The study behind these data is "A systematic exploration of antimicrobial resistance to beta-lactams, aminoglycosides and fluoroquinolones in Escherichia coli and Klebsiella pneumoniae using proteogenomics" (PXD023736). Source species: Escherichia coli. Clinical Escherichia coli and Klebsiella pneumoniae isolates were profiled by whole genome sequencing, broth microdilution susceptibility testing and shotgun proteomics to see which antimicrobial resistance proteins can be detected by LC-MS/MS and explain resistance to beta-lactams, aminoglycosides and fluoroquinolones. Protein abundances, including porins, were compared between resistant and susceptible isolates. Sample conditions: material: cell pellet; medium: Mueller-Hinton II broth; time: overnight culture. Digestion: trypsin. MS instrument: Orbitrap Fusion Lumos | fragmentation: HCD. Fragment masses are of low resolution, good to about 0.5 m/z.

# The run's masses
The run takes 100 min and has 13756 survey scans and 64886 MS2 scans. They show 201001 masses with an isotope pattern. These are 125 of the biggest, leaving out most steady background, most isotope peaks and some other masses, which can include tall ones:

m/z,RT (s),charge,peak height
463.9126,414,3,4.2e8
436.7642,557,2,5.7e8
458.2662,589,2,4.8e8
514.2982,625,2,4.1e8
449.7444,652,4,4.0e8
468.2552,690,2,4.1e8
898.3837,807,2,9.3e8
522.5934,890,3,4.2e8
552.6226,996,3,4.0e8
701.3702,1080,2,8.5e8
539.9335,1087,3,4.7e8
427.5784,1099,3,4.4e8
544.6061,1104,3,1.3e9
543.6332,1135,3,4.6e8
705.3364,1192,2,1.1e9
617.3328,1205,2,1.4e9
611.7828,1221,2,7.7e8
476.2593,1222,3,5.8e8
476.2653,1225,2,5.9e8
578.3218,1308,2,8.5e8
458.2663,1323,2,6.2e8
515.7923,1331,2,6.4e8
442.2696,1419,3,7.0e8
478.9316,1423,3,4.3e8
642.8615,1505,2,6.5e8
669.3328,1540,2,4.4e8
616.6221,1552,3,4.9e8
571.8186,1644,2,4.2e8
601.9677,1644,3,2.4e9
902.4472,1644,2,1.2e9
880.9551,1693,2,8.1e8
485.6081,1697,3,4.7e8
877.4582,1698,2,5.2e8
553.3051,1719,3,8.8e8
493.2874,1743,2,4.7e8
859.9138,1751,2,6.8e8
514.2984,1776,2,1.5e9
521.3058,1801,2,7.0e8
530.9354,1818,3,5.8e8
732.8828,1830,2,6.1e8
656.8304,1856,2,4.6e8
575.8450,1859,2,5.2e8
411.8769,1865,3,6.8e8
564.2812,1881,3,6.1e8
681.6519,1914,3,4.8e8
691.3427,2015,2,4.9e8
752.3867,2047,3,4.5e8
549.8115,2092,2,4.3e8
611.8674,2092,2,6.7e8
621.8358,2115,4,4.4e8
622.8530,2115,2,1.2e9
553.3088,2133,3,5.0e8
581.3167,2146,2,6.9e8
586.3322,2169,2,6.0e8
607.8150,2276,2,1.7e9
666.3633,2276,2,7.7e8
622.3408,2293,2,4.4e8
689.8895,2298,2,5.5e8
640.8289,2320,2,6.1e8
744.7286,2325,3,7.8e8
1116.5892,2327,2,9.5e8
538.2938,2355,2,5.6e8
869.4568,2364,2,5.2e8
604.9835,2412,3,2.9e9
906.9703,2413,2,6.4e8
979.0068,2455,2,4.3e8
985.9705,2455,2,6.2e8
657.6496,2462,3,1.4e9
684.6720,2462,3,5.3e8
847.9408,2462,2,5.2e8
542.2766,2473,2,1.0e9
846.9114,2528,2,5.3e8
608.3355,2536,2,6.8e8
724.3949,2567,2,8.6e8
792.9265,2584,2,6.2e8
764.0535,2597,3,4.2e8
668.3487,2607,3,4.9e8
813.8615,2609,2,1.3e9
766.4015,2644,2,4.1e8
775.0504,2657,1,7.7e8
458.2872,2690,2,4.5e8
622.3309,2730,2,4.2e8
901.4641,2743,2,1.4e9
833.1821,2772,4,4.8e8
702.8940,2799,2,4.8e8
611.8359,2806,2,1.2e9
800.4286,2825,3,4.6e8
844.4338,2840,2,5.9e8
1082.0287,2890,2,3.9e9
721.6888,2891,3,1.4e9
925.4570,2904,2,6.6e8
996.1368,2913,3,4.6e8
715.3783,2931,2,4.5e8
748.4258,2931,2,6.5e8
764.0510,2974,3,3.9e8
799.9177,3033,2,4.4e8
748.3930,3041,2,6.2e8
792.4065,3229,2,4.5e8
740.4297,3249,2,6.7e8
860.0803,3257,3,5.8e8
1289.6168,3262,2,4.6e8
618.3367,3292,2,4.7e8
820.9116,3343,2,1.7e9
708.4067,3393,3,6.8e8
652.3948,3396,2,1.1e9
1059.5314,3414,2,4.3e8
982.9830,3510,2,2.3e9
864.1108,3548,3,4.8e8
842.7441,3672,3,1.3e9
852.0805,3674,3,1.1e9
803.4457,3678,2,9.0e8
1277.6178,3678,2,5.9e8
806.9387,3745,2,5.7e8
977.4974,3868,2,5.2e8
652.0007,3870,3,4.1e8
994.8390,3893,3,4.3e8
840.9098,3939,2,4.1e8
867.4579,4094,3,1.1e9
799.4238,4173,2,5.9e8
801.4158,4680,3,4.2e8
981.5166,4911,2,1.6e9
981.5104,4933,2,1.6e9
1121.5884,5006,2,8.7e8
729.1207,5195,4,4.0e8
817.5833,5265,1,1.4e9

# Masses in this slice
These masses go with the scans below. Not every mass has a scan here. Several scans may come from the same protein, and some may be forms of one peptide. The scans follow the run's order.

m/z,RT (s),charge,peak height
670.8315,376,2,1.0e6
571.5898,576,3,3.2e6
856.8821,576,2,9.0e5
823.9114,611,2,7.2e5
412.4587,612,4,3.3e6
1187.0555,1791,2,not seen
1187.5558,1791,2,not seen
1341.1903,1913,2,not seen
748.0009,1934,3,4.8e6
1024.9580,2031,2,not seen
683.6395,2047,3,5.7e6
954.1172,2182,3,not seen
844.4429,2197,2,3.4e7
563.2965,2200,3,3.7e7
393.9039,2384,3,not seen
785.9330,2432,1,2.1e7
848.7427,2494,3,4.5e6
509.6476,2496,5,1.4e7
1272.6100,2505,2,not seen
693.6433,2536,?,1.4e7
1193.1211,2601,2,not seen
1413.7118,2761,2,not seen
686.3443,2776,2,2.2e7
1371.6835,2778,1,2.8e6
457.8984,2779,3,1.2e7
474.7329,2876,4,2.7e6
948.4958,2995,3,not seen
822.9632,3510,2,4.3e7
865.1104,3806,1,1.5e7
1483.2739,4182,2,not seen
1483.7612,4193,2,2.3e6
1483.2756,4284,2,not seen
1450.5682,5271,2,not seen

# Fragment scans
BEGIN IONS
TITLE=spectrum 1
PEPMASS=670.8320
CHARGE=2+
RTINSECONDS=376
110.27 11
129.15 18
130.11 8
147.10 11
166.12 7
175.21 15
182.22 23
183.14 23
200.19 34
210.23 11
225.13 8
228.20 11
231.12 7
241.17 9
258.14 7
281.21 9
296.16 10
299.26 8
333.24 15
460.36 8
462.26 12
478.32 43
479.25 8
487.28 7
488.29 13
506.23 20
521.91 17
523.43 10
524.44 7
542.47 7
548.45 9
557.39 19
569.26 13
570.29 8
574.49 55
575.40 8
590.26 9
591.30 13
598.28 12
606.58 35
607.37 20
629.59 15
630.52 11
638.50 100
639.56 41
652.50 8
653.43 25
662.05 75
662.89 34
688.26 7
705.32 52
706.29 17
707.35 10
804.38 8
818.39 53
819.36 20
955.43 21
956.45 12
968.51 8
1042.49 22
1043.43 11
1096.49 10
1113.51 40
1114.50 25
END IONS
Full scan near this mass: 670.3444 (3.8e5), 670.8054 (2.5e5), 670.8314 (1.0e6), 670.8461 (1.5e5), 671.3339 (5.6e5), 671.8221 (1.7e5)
First choice: QVASHINEETGR
Match confidence: confident
Identified fragments: 175.21 [y1]; 333.24 [y3]; 462.26 [y4]; 591.30 [y5]; 705.32 [y6]; 818.39 [y7]; 955.43 [y8]; 478.32 [y8^2]; 1042.49 [y9]; 521.91 [y9^2]; 1113.51 [y10]; 557.39 [y10^2]; 228.20 [b2]; 299.26 [b3]; 688.26 [y6-NH3]; 1096.49 [y10-NH3]; 548.45 [y10-H2O^2]; 281.21 [b3-H2O]; 506.23 [b5-NH3]; 200.19 [a2]; 662.05 [p-H2O^2]; 706.29 [y6+i]; 819.36 [y7+i]; 956.45 [y8+i]; 1043.43 [y9+i]; 1114.50 [y10+i]

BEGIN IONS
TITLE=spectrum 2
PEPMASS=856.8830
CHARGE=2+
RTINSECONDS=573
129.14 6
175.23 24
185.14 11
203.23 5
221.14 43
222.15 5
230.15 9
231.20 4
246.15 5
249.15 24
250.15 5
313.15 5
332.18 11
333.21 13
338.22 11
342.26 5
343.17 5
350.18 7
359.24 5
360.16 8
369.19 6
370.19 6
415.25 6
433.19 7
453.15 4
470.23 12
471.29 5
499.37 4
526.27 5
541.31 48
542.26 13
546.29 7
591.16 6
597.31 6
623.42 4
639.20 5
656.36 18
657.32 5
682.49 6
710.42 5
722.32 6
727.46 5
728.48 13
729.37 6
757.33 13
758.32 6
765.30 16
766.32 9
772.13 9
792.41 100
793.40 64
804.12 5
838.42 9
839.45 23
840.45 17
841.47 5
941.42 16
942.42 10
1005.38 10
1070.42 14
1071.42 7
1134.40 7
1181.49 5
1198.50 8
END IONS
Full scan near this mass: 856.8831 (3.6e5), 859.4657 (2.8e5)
First choice: TFTTQETM[Oxidation]TN[Deamidated]AHSAR
Match confidence: fairly confident
Identified fragments: 175.23 [y1]; 246.15 [y2]; 333.21 [y3]; 470.23 [y4]; 541.31 [y5]; 656.36 [y6]; 757.33 [y7]; 1005.38 [y9]; 249.15 [b2]; 350.18 [b3]; 332.18 [b3-H2O]; 433.19 [b4-H2O]; 792.41 [b7-NH3]; 221.14 [a2]; 471.29 [y4+i]; 542.26 [y5+i]; 657.32 [y6+i]; 758.32 [y7+i]; 793.40 [b7-NH3+i]

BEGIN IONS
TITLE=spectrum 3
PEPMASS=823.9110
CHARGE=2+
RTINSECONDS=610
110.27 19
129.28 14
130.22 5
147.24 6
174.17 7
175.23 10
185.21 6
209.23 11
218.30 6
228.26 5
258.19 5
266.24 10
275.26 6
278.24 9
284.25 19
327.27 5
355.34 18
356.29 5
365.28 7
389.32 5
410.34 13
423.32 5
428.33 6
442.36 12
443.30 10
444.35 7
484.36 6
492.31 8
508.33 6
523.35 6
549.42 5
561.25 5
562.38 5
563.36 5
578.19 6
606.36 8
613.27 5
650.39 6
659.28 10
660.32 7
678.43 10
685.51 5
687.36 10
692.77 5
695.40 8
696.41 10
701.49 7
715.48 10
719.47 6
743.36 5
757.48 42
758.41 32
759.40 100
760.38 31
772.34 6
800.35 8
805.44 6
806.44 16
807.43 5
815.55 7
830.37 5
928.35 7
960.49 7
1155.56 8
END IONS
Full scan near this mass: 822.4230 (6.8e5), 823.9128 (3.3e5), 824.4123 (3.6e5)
First choice: SW[Trp->Kynurenin]SQGHLQINHHAK
Match confidence: fairly confident
Identified fragments: 147.24 [y1]; 218.30 [y2]; 355.34 [y3]; 492.31 [y4]; 606.36 [y5]; 719.47 [y6]; 960.49 [y8]; 549.42 [y9^2]; 685.51 [y12^2]; 278.24 [b2]; 365.28 [b3]; 687.36 [b6]; 800.35 [b7]; 928.35 [b8]; 1155.56 [b10]; 715.48 [b12^2]; 701.49 [y6-H2O]; 830.37 [y7-NH3]; 659.28 [a6]; 110.27 [imm(H)]; 356.29 [y3+i]

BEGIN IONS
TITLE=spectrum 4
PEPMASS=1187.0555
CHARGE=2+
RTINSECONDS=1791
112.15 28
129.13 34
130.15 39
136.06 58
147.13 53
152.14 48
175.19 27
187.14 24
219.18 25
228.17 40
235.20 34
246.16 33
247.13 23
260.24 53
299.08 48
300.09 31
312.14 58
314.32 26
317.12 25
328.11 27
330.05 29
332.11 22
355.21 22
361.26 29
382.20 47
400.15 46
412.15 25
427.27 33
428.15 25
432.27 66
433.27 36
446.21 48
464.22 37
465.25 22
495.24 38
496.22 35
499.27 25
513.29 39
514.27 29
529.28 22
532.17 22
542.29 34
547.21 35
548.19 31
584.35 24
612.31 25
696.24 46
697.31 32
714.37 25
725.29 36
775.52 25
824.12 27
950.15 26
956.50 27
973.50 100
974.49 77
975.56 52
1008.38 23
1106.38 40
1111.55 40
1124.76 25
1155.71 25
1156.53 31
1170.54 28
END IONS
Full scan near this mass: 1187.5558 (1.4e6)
First choice: SGTAM[Oxidation]LVDDYGHHPTEVDATIK
Match confidence: fairly confident
Identified fragments: 147.13 [y1]; 260.24 [y2]; 361.26 [y3]; 432.27 [y4]; 547.21 [y5]; 775.52 [y7]; 973.50 [y9]; 246.16 [b3]; 317.12 [b4]; 464.22 [b5]; 129.13 [y1-H2O]; 529.28 [y5-H2O]; 956.50 [y9-NH3]; 228.17 [b3-H2O]; 299.08 [b4-H2O]; 446.21 [b5-H2O]; 136.06 [imm(Y)]; 974.49 [y9+i]

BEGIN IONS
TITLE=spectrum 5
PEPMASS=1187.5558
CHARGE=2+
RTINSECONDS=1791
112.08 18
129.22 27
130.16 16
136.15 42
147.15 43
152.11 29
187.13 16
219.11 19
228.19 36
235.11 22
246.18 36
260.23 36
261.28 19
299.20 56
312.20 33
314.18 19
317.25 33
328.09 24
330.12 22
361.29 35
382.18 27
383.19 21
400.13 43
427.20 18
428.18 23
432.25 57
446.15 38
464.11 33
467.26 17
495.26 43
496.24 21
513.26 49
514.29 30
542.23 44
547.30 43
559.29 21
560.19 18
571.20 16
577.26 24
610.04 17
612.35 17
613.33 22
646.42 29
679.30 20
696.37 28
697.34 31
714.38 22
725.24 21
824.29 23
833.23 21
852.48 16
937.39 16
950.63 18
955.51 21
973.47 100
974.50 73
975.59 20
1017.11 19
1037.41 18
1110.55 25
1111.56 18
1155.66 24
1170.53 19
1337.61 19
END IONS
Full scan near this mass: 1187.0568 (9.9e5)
First choice: SGTAM[Oxidation]LVDDYGHHPTEVDATIK selected as M+1
Match confidence: confident
Identified fragments: 147.15 [y1]; 260.23 [y2]; 361.29 [y3]; 432.25 [y4]; 547.30 [y5]; 646.42 [y6]; 973.47 [y9]; 1110.55 [y10]; 246.18 [b3]; 317.25 [b4]; 464.11 [b5]; 577.26 [b6]; 129.22 [y1-H2O]; 228.19 [b3-H2O]; 299.20 [b4-H2O]; 446.15 [b5-H2O]; 559.29 [b6-H2O]; 955.51 [y9-H2O or y17^2]; 136.15 [imm(Y)]; 974.50 [y9+i]; 1111.56 [y10+i]

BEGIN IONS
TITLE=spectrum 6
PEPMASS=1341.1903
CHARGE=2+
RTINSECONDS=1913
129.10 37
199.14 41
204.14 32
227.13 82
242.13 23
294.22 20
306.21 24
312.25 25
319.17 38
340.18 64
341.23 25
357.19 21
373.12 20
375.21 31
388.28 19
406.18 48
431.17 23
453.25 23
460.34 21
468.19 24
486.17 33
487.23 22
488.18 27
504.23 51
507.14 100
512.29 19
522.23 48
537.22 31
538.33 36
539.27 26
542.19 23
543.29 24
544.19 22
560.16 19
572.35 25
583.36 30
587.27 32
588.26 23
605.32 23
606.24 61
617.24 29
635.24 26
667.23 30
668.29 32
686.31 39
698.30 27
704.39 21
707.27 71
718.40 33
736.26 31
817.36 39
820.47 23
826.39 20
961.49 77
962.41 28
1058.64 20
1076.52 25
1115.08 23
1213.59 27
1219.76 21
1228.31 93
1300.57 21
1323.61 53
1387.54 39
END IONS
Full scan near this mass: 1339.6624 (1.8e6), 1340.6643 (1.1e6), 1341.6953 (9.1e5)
First choice: ILPELKDDKEISSHDSSTNGLINR
Match confidence: fairly confident
Identified fragments: 572.35 [y5]; 686.31 [y6]; 961.49 [y9]; 1076.52 [y10]; 1213.59 [y11]; 1300.57 [y12]; 1387.54 [y13]; 1058.64 [y19^2]; 1115.08 [y20^2]; 1228.31 [y22^2]; 227.13 [b2]; 453.25 [b4]; 668.29 [y6-H2O]; 306.21 [b3-H2O]; 199.14 [a2]; 538.33 [a5]; 962.41 [y9+i]

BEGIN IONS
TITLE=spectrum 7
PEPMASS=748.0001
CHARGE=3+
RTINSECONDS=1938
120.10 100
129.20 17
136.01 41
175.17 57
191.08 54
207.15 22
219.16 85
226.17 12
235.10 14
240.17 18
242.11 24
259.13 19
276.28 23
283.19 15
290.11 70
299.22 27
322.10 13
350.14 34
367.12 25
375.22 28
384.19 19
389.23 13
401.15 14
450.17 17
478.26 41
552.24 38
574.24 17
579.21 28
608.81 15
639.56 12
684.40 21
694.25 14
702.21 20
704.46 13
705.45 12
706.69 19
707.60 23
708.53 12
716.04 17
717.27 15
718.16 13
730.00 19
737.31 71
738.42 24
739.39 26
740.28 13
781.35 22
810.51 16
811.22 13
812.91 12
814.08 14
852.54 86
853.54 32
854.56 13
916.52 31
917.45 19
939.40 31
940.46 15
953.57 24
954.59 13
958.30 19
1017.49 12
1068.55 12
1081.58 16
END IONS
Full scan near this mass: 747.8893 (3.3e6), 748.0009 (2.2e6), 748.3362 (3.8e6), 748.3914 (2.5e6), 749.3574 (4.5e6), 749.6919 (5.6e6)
First choice: FAAYFQQGNM[Oxidation]ESN[Deamidated]GKYVDR
Match confidence: fairly confident
Identified fragments: 175.17 [y1]; 389.23 [y3]; 552.24 [y4]; 737.31 [y6]; 852.54 [y7]; 939.40 [y8]; 1068.55 [y9]; 694.25 [y12^2]; 219.16 [b2]; 191.08 [a2]; 290.11 [y2 or b3]; 120.10 [imm(F)]; 136.01 [imm(Y)]; 738.42 [y6+i]; 853.54 [y7+i]; 940.46 [y8+i]

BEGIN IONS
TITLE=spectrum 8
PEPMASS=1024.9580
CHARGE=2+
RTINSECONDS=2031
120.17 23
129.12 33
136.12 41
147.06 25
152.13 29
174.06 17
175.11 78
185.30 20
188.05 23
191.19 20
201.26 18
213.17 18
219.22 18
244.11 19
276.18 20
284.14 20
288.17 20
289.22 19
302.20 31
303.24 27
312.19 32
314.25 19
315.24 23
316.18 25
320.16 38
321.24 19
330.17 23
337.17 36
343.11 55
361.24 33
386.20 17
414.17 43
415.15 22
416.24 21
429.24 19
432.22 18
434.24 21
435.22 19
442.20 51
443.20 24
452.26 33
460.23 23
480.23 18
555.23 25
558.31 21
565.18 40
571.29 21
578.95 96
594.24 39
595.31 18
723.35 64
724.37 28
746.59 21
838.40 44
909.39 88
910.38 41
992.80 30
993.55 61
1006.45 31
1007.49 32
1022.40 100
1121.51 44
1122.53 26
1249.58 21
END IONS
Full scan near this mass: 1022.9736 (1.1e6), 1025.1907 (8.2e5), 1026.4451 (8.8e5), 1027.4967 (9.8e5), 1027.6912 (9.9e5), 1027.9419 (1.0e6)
First choice: FATEGM[Oxidation]M[Oxidation]QVLADEYQQR
Match confidence: confident
Identified fragments: 175.11 [y1]; 594.24 [y4]; 723.35 [y5]; 838.40 [y6]; 909.39 [y7]; 1022.40 [y8]; 1121.51 [y9]; 1249.58 [y10]; 219.22 [b2]; 320.16 [b3]; 414.17 [y3-NH3]; 302.20 [b3-H2O]; 191.19 [a2]; 136.12 [imm(Y)]; 595.31 [y4+i]; 724.37 [y5+i]; 910.38 [y7+i]

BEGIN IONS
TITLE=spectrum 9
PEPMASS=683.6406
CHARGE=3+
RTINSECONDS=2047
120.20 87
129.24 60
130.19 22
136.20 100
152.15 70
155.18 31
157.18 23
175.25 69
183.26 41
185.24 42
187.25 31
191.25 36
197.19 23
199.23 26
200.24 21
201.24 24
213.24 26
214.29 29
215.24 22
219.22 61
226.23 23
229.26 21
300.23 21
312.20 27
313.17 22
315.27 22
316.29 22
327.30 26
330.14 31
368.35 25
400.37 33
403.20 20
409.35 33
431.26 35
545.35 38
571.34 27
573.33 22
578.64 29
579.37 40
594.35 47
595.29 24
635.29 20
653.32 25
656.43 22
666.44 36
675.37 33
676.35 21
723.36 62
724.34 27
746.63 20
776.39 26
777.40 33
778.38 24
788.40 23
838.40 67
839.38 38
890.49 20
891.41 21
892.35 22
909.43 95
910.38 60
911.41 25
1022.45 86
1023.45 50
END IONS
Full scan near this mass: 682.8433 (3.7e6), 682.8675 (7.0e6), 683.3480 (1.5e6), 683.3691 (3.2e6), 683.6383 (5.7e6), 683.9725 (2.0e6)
The same neutral mass as scan 8, in a different charge state and at about the same time. Shared peaks include that scan's b2, y1, y4, y5, y6, y7 and y8.
First choice: FATEGM[Oxidation]M[Oxidation]QVLADEYQQR
Match confidence: confident
Identified fragments: 175.25 [y1]; 152.15 [y2^2]; 431.26 [y3]; 594.35 [y4]; 723.36 [y5]; 838.40 [y6]; 909.43 [y7]; 1022.45 [y8]; 219.22 [b2]; 653.32 [b6]; 327.30 [b6^2]; 157.18 [y1-H2O]; 891.41 [y7-H2O]; 635.29 [b6-H2O]; 191.25 [a2]; 120.20 [imm(F)]; 136.20 [imm(Y)]; 595.29 [y4+i]; 724.34 [y5+i]; 839.38 [y6+i]; 910.38 [y7+i]; 1023.45 [y8+i]

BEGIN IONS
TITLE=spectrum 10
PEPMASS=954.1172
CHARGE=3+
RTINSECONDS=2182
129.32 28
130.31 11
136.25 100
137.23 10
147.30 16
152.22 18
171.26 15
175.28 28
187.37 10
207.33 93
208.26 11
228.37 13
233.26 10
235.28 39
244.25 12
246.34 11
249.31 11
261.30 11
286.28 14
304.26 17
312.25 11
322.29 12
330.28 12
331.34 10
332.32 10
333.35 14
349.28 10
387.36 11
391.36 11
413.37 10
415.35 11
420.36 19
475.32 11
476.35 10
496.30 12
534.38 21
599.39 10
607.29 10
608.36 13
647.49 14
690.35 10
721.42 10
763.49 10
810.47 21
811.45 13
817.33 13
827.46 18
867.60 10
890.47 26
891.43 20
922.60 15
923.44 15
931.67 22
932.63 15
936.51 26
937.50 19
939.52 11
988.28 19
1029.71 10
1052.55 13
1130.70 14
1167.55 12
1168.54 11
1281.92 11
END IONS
First choice: AYSTDSNM[Oxidation]LGATHEAKDLEYLNSSVK
Match confidence: confident
Identified fragments: 147.30 [y1]; 246.34 [y2]; 333.35 [y3]; 420.36 [y4]; 534.38 [y5]; 647.49 [y6]; 810.47 [y7]; 939.52 [y8]; 1167.55 [y10]; 817.33 [y14^2]; 867.60 [y15^2]; 931.67 [y17^2]; 988.28 [y18^2]; 235.28 [b2]; 322.29 [b3]; 304.26 [b3-H2O]; 721.42 [b7-H2O]; 207.33 [a2]; 922.60 [y8-NH3 or y17-H2O^2]; 1052.55 [y9 or y19-H2O^2]; 136.25 [imm(Y)]; 811.45 [y7+i]; 1168.54 [y10+i]

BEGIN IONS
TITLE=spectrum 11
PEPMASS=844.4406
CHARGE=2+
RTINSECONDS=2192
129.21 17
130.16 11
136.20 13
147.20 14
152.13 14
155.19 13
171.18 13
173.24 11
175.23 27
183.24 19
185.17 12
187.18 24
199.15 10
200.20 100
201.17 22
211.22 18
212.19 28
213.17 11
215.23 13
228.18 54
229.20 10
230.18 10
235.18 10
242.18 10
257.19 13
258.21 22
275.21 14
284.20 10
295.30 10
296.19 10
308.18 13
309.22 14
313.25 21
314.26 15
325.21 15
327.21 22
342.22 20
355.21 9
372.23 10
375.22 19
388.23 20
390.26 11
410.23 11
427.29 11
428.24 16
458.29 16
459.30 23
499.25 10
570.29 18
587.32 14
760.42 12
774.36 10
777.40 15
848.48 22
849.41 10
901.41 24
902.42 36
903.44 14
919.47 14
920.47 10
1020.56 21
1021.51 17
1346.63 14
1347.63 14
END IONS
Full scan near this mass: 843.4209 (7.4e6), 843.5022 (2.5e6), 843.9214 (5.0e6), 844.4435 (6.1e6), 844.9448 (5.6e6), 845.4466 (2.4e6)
First choice: NINPTQTAAW[Trp->Kynurenin]QALQK
Match confidence: fairly confident
Identified fragments: 147.20 [y1]; 275.21 [y2]; 388.23 [y3]; 459.30 [y4]; 587.32 [y5]; 777.40 [y6]; 848.48 [y7]; 919.47 [y8]; 1020.56 [y9]; 1346.63 [y12]; 228.18 [b2]; 342.22 [b3]; 257.19 [y2-H2O]; 760.42 [y6-NH3]; 902.42 [y8-NH3]; 211.22 [b2-NH3]; 325.21 [b3-NH3]; 200.20 [a2]; 849.41 [y7+i]; 903.44 [y8-NH3+i]; 920.47 [y8+i]; 1021.51 [y9+i]; 1347.63 [y12+i]

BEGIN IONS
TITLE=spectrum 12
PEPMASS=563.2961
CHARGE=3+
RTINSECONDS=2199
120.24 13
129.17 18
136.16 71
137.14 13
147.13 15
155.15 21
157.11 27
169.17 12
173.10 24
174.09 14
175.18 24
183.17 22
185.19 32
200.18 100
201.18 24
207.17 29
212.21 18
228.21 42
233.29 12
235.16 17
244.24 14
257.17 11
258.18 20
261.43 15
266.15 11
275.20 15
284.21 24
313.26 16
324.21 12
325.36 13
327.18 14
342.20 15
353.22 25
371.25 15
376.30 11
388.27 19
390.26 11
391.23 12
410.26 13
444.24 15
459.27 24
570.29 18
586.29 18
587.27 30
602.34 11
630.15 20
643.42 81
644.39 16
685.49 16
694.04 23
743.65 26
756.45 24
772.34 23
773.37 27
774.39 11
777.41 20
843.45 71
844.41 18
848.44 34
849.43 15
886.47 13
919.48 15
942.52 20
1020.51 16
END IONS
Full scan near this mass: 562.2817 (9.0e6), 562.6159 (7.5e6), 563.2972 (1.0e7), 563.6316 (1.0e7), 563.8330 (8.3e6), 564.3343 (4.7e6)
Same neutral mass as scan 11, in a different charge state and at about the same time. Shared peaks include scan 11's y2, y3, y4, y5, y6, y7, y8 and y9.
First choice: NINPTQTAAW[Trp->Kynurenin]QALQK
Match confidence: leaning
Identified fragments: 147.13 [y1]; 275.20 [y2]; 388.27 [y3]; 459.27 [y4]; 587.27 [y5]; 777.41 [y6]; 848.44 [y7]; 919.48 [y8]; 1020.51 [y9]; 228.21 [b2]; 342.20 [b3]; 257.17 [y2-H2O]; 371.25 [y3-NH3]; 570.29 [y5-NH3]; 324.21 [b3-H2O]; 200.18 [a2]; 849.43 [y7+i]

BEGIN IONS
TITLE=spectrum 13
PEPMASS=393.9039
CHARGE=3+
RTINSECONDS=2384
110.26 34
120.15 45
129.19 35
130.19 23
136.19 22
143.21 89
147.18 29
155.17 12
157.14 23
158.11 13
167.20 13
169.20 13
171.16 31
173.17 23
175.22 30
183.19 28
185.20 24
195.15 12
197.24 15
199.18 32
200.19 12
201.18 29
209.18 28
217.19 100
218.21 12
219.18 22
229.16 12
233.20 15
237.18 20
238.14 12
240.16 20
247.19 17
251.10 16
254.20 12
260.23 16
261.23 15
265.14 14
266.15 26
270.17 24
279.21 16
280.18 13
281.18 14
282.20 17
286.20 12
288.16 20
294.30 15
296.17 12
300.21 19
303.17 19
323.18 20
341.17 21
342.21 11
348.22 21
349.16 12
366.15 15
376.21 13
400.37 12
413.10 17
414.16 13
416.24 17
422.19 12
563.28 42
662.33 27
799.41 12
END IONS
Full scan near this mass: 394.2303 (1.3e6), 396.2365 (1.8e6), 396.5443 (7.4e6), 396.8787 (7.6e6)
First choice: GIPIHVFIAGR
Match confidence: leaning
Identified fragments: 175.22 [y1]; 303.17 [y3]; 416.24 [y4]; 563.28 [y5]; 282.20 [y5^2]; 662.33 [y6]; 799.41 [y7]; 400.37 [y7^2]; 171.16 [b2]; 157.14 [y1-H2O]; 286.20 [y3-NH3]; 143.21 [a2]; 240.16 [a3]; 110.26 [imm(H)]; 120.15 [imm(F)]

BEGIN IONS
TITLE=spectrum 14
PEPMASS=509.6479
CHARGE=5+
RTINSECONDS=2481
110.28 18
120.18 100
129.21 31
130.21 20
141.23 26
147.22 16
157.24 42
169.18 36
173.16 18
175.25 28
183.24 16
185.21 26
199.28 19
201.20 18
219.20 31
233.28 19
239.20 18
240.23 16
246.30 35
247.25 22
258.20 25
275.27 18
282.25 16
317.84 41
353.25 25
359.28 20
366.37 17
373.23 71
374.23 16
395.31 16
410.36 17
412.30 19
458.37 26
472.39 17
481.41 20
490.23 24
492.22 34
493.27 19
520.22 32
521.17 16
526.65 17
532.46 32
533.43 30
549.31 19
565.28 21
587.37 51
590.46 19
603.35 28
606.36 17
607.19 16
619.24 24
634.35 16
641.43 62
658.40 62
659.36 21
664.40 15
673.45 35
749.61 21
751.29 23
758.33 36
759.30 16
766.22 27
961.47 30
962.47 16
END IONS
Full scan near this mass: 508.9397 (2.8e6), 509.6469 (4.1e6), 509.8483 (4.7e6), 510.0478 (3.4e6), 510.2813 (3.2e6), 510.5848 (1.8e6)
First choice: M[Oxidation]VPC[Carbamidomethyl]DFIAPAITHNPLSDHHQK
Match confidence: confident
Identified fragments: 147.22 [y1]; 275.27 [y2]; 412.30 [y3]; 549.31 [y4]; 664.40 [y5]; 751.29 [y6]; 961.47 [y8]; 481.41 [y8^2]; 749.61 [y13^2]; 532.46 [y14^3]; 619.24 [b5]; 766.22 [b6]; 258.20 [y2-NH3]; 219.20 [a2]; 120.18 [imm(F)]; 962.47 [y8+i]

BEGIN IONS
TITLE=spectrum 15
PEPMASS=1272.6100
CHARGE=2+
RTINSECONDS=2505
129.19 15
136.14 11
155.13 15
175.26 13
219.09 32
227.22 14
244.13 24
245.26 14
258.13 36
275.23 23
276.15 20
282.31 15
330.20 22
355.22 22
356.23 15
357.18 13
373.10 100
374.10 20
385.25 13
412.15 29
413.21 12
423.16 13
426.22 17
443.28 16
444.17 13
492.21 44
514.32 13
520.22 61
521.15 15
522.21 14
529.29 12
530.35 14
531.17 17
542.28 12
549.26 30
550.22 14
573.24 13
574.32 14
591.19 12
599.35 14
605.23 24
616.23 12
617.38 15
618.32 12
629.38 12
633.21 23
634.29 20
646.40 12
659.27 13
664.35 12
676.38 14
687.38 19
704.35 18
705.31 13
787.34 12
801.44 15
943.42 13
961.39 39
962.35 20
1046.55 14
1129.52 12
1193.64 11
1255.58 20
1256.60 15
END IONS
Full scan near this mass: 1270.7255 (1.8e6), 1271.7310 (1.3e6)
Same neutral mass as scan 14, in a different charge state and at about the same time. The peaks in common include scan 14's y2, y3, y4, y5 and y8.
First choice: M[Oxidation]VPC[Carbamidomethyl]DFIAPAITHNPLSDHHQK
Match confidence: tentative
Identified fragments: 275.23 [y2]; 412.15 [y3]; 549.26 [y4]; 664.35 [y5]; 961.39 [y8]; 258.13 [y2-NH3]; 531.17 [y4-H2O]; 943.42 [y8-H2O]; 219.09 [a2]; 591.19 [a5]; 550.22 [y4+i]; 962.35 [y8+i]

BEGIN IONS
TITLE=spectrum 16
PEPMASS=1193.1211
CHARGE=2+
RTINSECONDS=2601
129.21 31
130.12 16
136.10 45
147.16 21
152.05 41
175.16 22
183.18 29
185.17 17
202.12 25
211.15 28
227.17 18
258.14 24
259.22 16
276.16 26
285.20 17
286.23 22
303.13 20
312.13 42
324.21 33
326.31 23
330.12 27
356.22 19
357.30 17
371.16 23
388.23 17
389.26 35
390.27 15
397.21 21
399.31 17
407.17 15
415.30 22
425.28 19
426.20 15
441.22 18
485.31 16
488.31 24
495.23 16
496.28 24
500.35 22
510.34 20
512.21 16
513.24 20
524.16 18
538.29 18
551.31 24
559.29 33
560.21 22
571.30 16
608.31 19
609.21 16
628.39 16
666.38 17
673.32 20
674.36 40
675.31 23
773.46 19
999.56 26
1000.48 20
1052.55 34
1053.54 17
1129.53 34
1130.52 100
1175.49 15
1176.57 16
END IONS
First choice: SNTPILVDGKDVM[Oxidation]PEVN[Deamidated]AVLEK
Match confidence: fairly confident
Identified fragments: 147.16 [y1]; 276.16 [y2]; 389.26 [y3]; 488.31 [y4]; 559.29 [y5]; 674.36 [y6]; 773.46 [y7]; 999.56 [y9]; 202.12 [b2]; 303.13 [b3]; 513.24 [b5]; 129.21 [y1-H2O]; 258.14 [y2-H2O]; 1129.53 [y10-NH3]; 285.20 [b3-H2O]; 495.23 [b5-H2O]; 496.28 [b5-NH3]; 608.31 [b6-H2O]; 485.31 [a5]; 1000.48 [y9+i]

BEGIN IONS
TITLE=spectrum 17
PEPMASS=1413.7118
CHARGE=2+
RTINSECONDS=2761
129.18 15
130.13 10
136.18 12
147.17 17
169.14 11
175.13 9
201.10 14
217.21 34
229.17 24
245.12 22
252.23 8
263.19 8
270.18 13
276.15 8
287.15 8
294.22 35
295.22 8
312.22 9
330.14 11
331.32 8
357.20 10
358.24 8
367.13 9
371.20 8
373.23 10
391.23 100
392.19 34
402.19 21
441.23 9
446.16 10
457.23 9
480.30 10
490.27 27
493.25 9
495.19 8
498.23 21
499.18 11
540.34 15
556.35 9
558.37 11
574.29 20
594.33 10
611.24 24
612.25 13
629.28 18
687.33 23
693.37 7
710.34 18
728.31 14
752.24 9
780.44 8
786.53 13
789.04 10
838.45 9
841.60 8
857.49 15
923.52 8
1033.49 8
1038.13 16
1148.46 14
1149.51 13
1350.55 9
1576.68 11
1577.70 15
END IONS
First choice: EVVEQEYRDQGKDPATLDYVVPFK selected as M+1
Match confidence: fairly confident
Identified fragments: 147.17 [y1]; 294.22 [y2]; 391.23 [y3]; 490.27 [y4]; 229.17 [b2]; 457.23 [b4]; 1033.49 [b8]; 1148.46 [b9]; 1576.68 [b13]; 789.04 [b13^2]; 923.52 [b16^2]; 129.18 [y1-H2O]; 276.15 [y2-H2O]; 373.23 [y3-H2O]; 201.10 [a2]; 136.18 [imm(Y)]; 392.19 [y3+i]

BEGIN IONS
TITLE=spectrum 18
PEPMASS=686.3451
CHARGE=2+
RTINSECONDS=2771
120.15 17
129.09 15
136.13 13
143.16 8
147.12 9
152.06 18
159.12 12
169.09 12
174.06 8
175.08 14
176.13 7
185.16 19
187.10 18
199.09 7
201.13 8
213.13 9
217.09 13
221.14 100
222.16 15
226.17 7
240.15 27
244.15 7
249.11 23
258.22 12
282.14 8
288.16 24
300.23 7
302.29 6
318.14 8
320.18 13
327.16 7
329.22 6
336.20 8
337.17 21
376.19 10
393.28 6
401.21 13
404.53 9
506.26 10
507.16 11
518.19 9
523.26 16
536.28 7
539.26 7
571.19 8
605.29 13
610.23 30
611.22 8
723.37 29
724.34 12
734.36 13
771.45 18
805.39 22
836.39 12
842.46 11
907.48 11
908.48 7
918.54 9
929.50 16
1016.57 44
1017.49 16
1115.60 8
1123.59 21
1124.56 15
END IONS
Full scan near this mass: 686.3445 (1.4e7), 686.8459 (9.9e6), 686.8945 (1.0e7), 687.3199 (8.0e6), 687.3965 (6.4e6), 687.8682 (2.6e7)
First choice: TFSEAIISGEW[Trp->Kynurenin]K
Match confidence: fairly confident
Identified fragments: 147.12 [y1]; 337.17 [y2]; 523.26 [y4]; 610.23 [y5]; 723.37 [y6]; 836.39 [y7]; 907.48 [y8]; 1123.59 [y10]; 249.11 [b2]; 336.20 [b3]; 536.28 [b5]; 129.09 [y1-H2O]; 320.18 [y2-NH3]; 506.26 [y4-NH3]; 318.14 [b3-H2O]; 518.19 [b5-H2O]; 221.14 [a2]; 734.36 [a7]; 120.15 [imm(F)]; 611.22 [y5+i]; 724.34 [y6+i]; 908.48 [y8+i]; 1124.56 [y10+i]

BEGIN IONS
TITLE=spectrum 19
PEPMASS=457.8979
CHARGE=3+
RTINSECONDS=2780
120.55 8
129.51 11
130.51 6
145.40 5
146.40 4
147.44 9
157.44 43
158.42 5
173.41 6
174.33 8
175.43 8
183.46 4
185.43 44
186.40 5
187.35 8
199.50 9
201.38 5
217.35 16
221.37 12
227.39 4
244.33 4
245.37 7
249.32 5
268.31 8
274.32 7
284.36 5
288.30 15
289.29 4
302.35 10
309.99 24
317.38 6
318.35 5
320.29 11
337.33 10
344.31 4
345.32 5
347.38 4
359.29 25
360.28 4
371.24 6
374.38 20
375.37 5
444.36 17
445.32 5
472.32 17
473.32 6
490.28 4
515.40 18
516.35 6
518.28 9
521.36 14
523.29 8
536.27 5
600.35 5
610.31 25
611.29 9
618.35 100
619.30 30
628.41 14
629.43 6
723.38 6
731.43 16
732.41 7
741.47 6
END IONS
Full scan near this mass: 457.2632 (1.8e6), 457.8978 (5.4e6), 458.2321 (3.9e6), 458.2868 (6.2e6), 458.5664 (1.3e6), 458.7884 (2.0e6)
First choice: TFSEAIISGEW[Trp->Kynurenin]K
Match confidence: tentative
Identified fragments: 147.44 [y1]; 337.33 [y2]; 523.29 [y4]; 610.31 [y5]; 723.38 [y6]; 249.32 [b2]; 536.27 [b5]; 320.29 [y2-NH3]; 221.37 [a2]; 518.28 [b10^2 or b5-H2O]; 611.29 [y5+i]

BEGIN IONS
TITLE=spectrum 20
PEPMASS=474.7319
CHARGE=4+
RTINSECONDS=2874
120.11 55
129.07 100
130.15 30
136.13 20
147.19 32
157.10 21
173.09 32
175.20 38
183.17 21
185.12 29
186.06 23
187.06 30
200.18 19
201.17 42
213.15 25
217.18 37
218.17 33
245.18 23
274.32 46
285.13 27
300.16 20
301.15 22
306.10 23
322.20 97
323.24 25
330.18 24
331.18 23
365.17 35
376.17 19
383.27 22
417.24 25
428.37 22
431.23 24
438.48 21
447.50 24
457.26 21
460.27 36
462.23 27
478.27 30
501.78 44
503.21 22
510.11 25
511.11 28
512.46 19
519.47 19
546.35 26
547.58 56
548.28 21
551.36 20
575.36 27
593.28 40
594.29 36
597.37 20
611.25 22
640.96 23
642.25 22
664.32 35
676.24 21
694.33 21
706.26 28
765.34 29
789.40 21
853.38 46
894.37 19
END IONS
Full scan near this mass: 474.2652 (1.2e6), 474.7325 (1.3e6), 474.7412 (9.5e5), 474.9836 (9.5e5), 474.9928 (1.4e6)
First choice: HFDEM[Oxidation]KDVTIADLFAK
Match confidence: fairly confident
Identified fragments: 147.19 [y1]; 365.17 [y3]; 183.17 [y3^2]; 478.27 [y4]; 593.28 [y5]; 664.32 [y6]; 285.13 [b2]; 676.24 [b5]; 129.07 [y1-H2O]; 511.11 [b4-H2O]; 551.36 [b9-H2O^2]; 460.27 [y4-H2O or b7^2]; 120.11 [imm(F)]

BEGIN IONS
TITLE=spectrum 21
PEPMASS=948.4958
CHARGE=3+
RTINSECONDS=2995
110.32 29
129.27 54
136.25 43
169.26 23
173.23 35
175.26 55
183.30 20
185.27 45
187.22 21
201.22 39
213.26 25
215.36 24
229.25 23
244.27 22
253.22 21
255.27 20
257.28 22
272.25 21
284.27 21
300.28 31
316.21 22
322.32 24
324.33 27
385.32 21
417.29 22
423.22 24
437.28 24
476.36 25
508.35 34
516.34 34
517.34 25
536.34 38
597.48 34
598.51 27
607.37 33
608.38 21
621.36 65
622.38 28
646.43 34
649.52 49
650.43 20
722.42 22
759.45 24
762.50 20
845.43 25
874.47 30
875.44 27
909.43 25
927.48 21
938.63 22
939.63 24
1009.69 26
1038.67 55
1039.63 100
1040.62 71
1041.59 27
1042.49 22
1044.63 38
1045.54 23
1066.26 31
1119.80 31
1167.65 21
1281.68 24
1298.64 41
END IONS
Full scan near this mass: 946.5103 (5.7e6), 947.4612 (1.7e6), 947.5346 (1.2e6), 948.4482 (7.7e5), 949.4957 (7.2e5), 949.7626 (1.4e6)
First choice: LVADHLIAANLAGHDSHGIGM[Oxidation]IPSYVR
Match confidence: fairly confident
Identified fragments: 175.26 [y1]; 437.28 [y3]; 621.36 [y5]; 938.63 [y8]; 213.26 [b2]; 284.27 [b3]; 536.34 [b5]; 649.52 [b6]; 762.50 [b7]; 417.29 [b8^2]; 257.28 [y2-NH3]; 185.27 [a2]; 110.32 [imm(H)]; 136.25 [imm(Y)]; 622.38 [y5+i]; 650.43 [b6+i]

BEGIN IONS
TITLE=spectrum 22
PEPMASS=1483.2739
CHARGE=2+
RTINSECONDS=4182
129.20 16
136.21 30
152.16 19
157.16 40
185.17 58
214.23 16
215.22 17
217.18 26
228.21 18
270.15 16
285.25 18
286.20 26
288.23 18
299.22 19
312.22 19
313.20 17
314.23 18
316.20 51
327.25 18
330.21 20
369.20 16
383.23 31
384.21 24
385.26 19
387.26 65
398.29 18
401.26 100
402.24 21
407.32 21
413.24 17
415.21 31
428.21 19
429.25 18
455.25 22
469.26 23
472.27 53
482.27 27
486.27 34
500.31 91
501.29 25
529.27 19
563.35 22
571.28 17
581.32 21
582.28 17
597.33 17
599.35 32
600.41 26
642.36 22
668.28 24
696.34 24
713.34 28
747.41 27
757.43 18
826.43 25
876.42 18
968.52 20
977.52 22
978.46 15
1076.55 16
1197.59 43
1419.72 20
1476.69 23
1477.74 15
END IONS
First choice: AITDVVNIGIGGSDLGPYM[Oxidation]VTEALRPYK
Match confidence: confident
Identified fragments: 407.32 [y3]; 563.35 [y4]; 747.41 [y6]; 876.42 [y7]; 977.52 [y8]; 1076.55 [y9]; 185.17 [b2]; 286.20 [b3]; 401.26 [b4]; 500.31 [b5]; 599.35 [b6]; 713.34 [b7]; 826.43 [b8]; 1197.59 [b13]; 129.20 [y1-H2O]; 383.23 [b4-H2O]; 482.27 [b5-H2O]; 581.32 [b6-H2O]; 696.34 [b7-NH3]; 157.16 [a2]; 472.27 [a5]; 571.28 [a6]; 968.52 [a10]; 136.21 [imm(Y)]; 402.24 [b4+i]; 501.29 [b5+i]; 978.46 [y8+i]

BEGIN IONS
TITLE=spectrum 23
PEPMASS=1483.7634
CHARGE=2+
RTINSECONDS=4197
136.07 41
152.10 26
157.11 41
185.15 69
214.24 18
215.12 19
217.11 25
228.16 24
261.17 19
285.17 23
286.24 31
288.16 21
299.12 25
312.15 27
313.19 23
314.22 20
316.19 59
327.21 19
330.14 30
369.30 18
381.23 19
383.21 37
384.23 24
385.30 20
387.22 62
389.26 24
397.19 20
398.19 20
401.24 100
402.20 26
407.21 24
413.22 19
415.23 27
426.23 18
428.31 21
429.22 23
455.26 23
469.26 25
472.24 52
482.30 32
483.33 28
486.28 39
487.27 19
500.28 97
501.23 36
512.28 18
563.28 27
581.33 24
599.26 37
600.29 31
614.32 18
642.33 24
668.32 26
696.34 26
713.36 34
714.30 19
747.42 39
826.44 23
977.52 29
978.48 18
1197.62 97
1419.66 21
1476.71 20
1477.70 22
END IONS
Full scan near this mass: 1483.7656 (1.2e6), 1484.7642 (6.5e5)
First choice: AITDVVNIGIGGSDLGPYM[Oxidation]VTEALRPYK selected as M+1
Match confidence: doubtful
Identified fragments: 407.21 [y3]; 563.28 [y4]; 747.42 [y6]; 977.52 [y8]; 185.15 [b2]; 286.24 [b3]; 401.24 [b4]; 500.28 [b5]; 599.26 [b6]; 713.36 [b7]; 826.44 [b8]; 1197.62 [b13]; 389.26 [y3-H2O]; 383.21 [b4-H2O]; 482.30 [b5-H2O]; 581.33 [b6-H2O]; 696.34 [b7-NH3]; 157.11 [a2]; 472.24 [a5]; 136.07 [imm(Y)]; 402.20 [b4+i]; 501.23 [b5+i]; 714.30 [b7+i]

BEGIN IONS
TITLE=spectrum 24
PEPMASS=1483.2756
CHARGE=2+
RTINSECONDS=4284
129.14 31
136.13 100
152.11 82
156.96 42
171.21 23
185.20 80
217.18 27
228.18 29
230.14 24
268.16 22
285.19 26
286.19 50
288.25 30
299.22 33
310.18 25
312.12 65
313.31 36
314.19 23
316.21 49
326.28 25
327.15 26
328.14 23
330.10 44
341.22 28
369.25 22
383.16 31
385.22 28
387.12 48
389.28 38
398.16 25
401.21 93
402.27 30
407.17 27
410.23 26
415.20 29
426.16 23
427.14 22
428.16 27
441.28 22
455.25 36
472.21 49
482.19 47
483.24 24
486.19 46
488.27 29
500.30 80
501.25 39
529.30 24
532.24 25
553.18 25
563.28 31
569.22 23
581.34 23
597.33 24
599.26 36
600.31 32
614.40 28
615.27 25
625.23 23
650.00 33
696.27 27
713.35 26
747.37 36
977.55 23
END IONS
Same precursor as scan 22, but 2 min later. Shared peaks include scan 22's b4, b5, b6, b7, y3, y4, y6 and y8.
First choice: AITDVVNIGIGGSDLGPYM[Oxidation]VTEALRPYK
Match confidence: fairly confident
Identified fragments: 310.18 [y2]; 407.17 [y3]; 563.28 [y4]; 747.37 [y6]; 977.55 [y8]; 185.20 [b2]; 286.19 [b3]; 401.21 [b4]; 500.30 [b5]; 599.26 [b6]; 713.35 [b7]; 129.14 [y1-H2O]; 389.28 [y3-H2O]; 268.16 [b3-H2O]; 383.16 [b4-H2O]; 482.19 [b5-H2O]; 581.34 [b6-H2O]; 696.27 [b7-NH3]; 156.96 [a2]; 136.13 [imm(Y)]; 402.27 [b4+i]

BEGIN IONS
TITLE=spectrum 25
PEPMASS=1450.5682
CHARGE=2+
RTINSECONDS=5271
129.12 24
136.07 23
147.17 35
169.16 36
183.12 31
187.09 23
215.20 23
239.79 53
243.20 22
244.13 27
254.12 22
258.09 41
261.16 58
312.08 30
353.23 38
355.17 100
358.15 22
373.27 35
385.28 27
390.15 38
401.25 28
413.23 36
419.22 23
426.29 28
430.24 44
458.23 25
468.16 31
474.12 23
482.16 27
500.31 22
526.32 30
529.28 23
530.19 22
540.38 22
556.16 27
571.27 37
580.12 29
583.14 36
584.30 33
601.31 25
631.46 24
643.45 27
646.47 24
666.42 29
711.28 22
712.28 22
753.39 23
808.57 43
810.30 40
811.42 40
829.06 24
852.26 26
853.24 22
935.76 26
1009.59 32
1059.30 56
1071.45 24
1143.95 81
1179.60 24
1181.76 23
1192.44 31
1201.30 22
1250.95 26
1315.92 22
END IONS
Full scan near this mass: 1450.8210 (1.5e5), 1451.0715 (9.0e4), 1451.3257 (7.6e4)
First choice: not identified

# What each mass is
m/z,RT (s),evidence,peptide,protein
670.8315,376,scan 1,QVASHINEETGR,yciK
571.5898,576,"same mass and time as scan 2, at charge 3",TFTTQETM[Oxidation]TN[Deamidated]AHSAR,pgi
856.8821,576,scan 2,TFTTQETM[Oxidation]TN[Deamidated]AHSAR,pgi
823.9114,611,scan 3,SW[Trp->Kynurenin]SQGHLQINHHAK,hcxB
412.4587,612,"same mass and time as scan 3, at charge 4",SW[Trp->Kynurenin]SQGHLQINHHAK,hcxB
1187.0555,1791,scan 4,SGTAM[Oxidation]LVDDYGHHPTEVDATIK,murC
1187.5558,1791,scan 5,SGTAM[Oxidation]LVDDYGHHPTEVDATIK selected as M+1,murC
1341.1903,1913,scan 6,ILPELKDDKEISSHDSSTNGLINR,pgi
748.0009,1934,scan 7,FAAYFQQGNM[Oxidation]ESN[Deamidated]GKYVDR,pgi
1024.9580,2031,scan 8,FATEGM[Oxidation]M[Oxidation]QVLADEYQQR,yciK
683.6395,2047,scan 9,FATEGM[Oxidation]M[Oxidation]QVLADEYQQR,yciK
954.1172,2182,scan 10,AYSTDSNM[Oxidation]LGATHEAKDLEYLNSSVK,argG
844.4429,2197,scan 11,NINPTQTAAW[Trp->Kynurenin]QALQK,pgi
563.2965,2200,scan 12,NINPTQTAAW[Trp->Kynurenin]QALQK (uncertain),"pgi, if the peptide is right"
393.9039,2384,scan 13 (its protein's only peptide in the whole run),GIPIHVFIAGR (uncertain),"ulaD, if the peptide is right (rests on one peptide)"
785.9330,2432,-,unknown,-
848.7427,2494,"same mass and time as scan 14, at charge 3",M[Oxidation]VPC[Carbamidomethyl]DFIAPAITHNPLSDHHQK,pgi
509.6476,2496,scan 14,M[Oxidation]VPC[Carbamidomethyl]DFIAPAITHNPLSDHHQK,pgi
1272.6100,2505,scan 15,M[Oxidation]VPC[Carbamidomethyl]DFIAPAITHNPLSDHHQK (uncertain),"pgi, if the peptide is right"
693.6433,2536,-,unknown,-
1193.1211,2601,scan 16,SNTPILVDGKDVM[Oxidation]PEVN[Deamidated]AVLEK,pgi
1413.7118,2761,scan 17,EVVEQEYRDQGKDPATLDYVVPFK selected as M+1,pgi
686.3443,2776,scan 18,TFSEAIISGEW[Trp->Kynurenin]K,pgi
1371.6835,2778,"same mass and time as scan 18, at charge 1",TFSEAIISGEW[Trp->Kynurenin]K,pgi
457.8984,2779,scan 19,TFSEAIISGEW[Trp->Kynurenin]K (only a guess),"pgi, if the peptide is right"
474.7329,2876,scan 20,HFDEM[Oxidation]KDVTIADLFAK,pgi
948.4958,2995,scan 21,LVADHLIAANLAGHDSHGIGM[Oxidation]IPSYVR,hcxB
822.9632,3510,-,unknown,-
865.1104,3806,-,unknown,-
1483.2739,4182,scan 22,AITDVVNIGIGGSDLGPYM[Oxidation]VTEALRPYK,pgi
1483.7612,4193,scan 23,AITDVVNIGIGGSDLGPYM[Oxidation]VTEALRPYK selected as M+1 (only a guess),"pgi, if the peptide is right"
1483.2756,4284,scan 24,AITDVVNIGIGGSDLGPYM[Oxidation]VTEALRPYK,pgi
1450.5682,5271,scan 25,unknown,-

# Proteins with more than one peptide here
- Scans 1, 8 and 9: 2 peptides of Uncharacterized oxidoreductase YciK (yciK, P31808). These scans cover residues 51-62 and 170-186 of its 252 residues.
- Scans 2, 6, 7, 11, 14, 16, 17, 18, 20, 22 and 24: 10 peptides of Glucose-6-phosphate isomerase (pgi, P0A6T2). These scans cover residues 3-33, 105-126, 129-140, 146-173, 209-223, 345-363, 398-419, 438-461 and 520-543 of its 549 residues. Scans 12, 15, 19 and 23 may belong here too.
- Scans 3 and 21: 2 peptides of Hydroxycarboxylate dehydrogenase B (hcxB, P30178). These scans cover residues 32-72 of its 361 residues.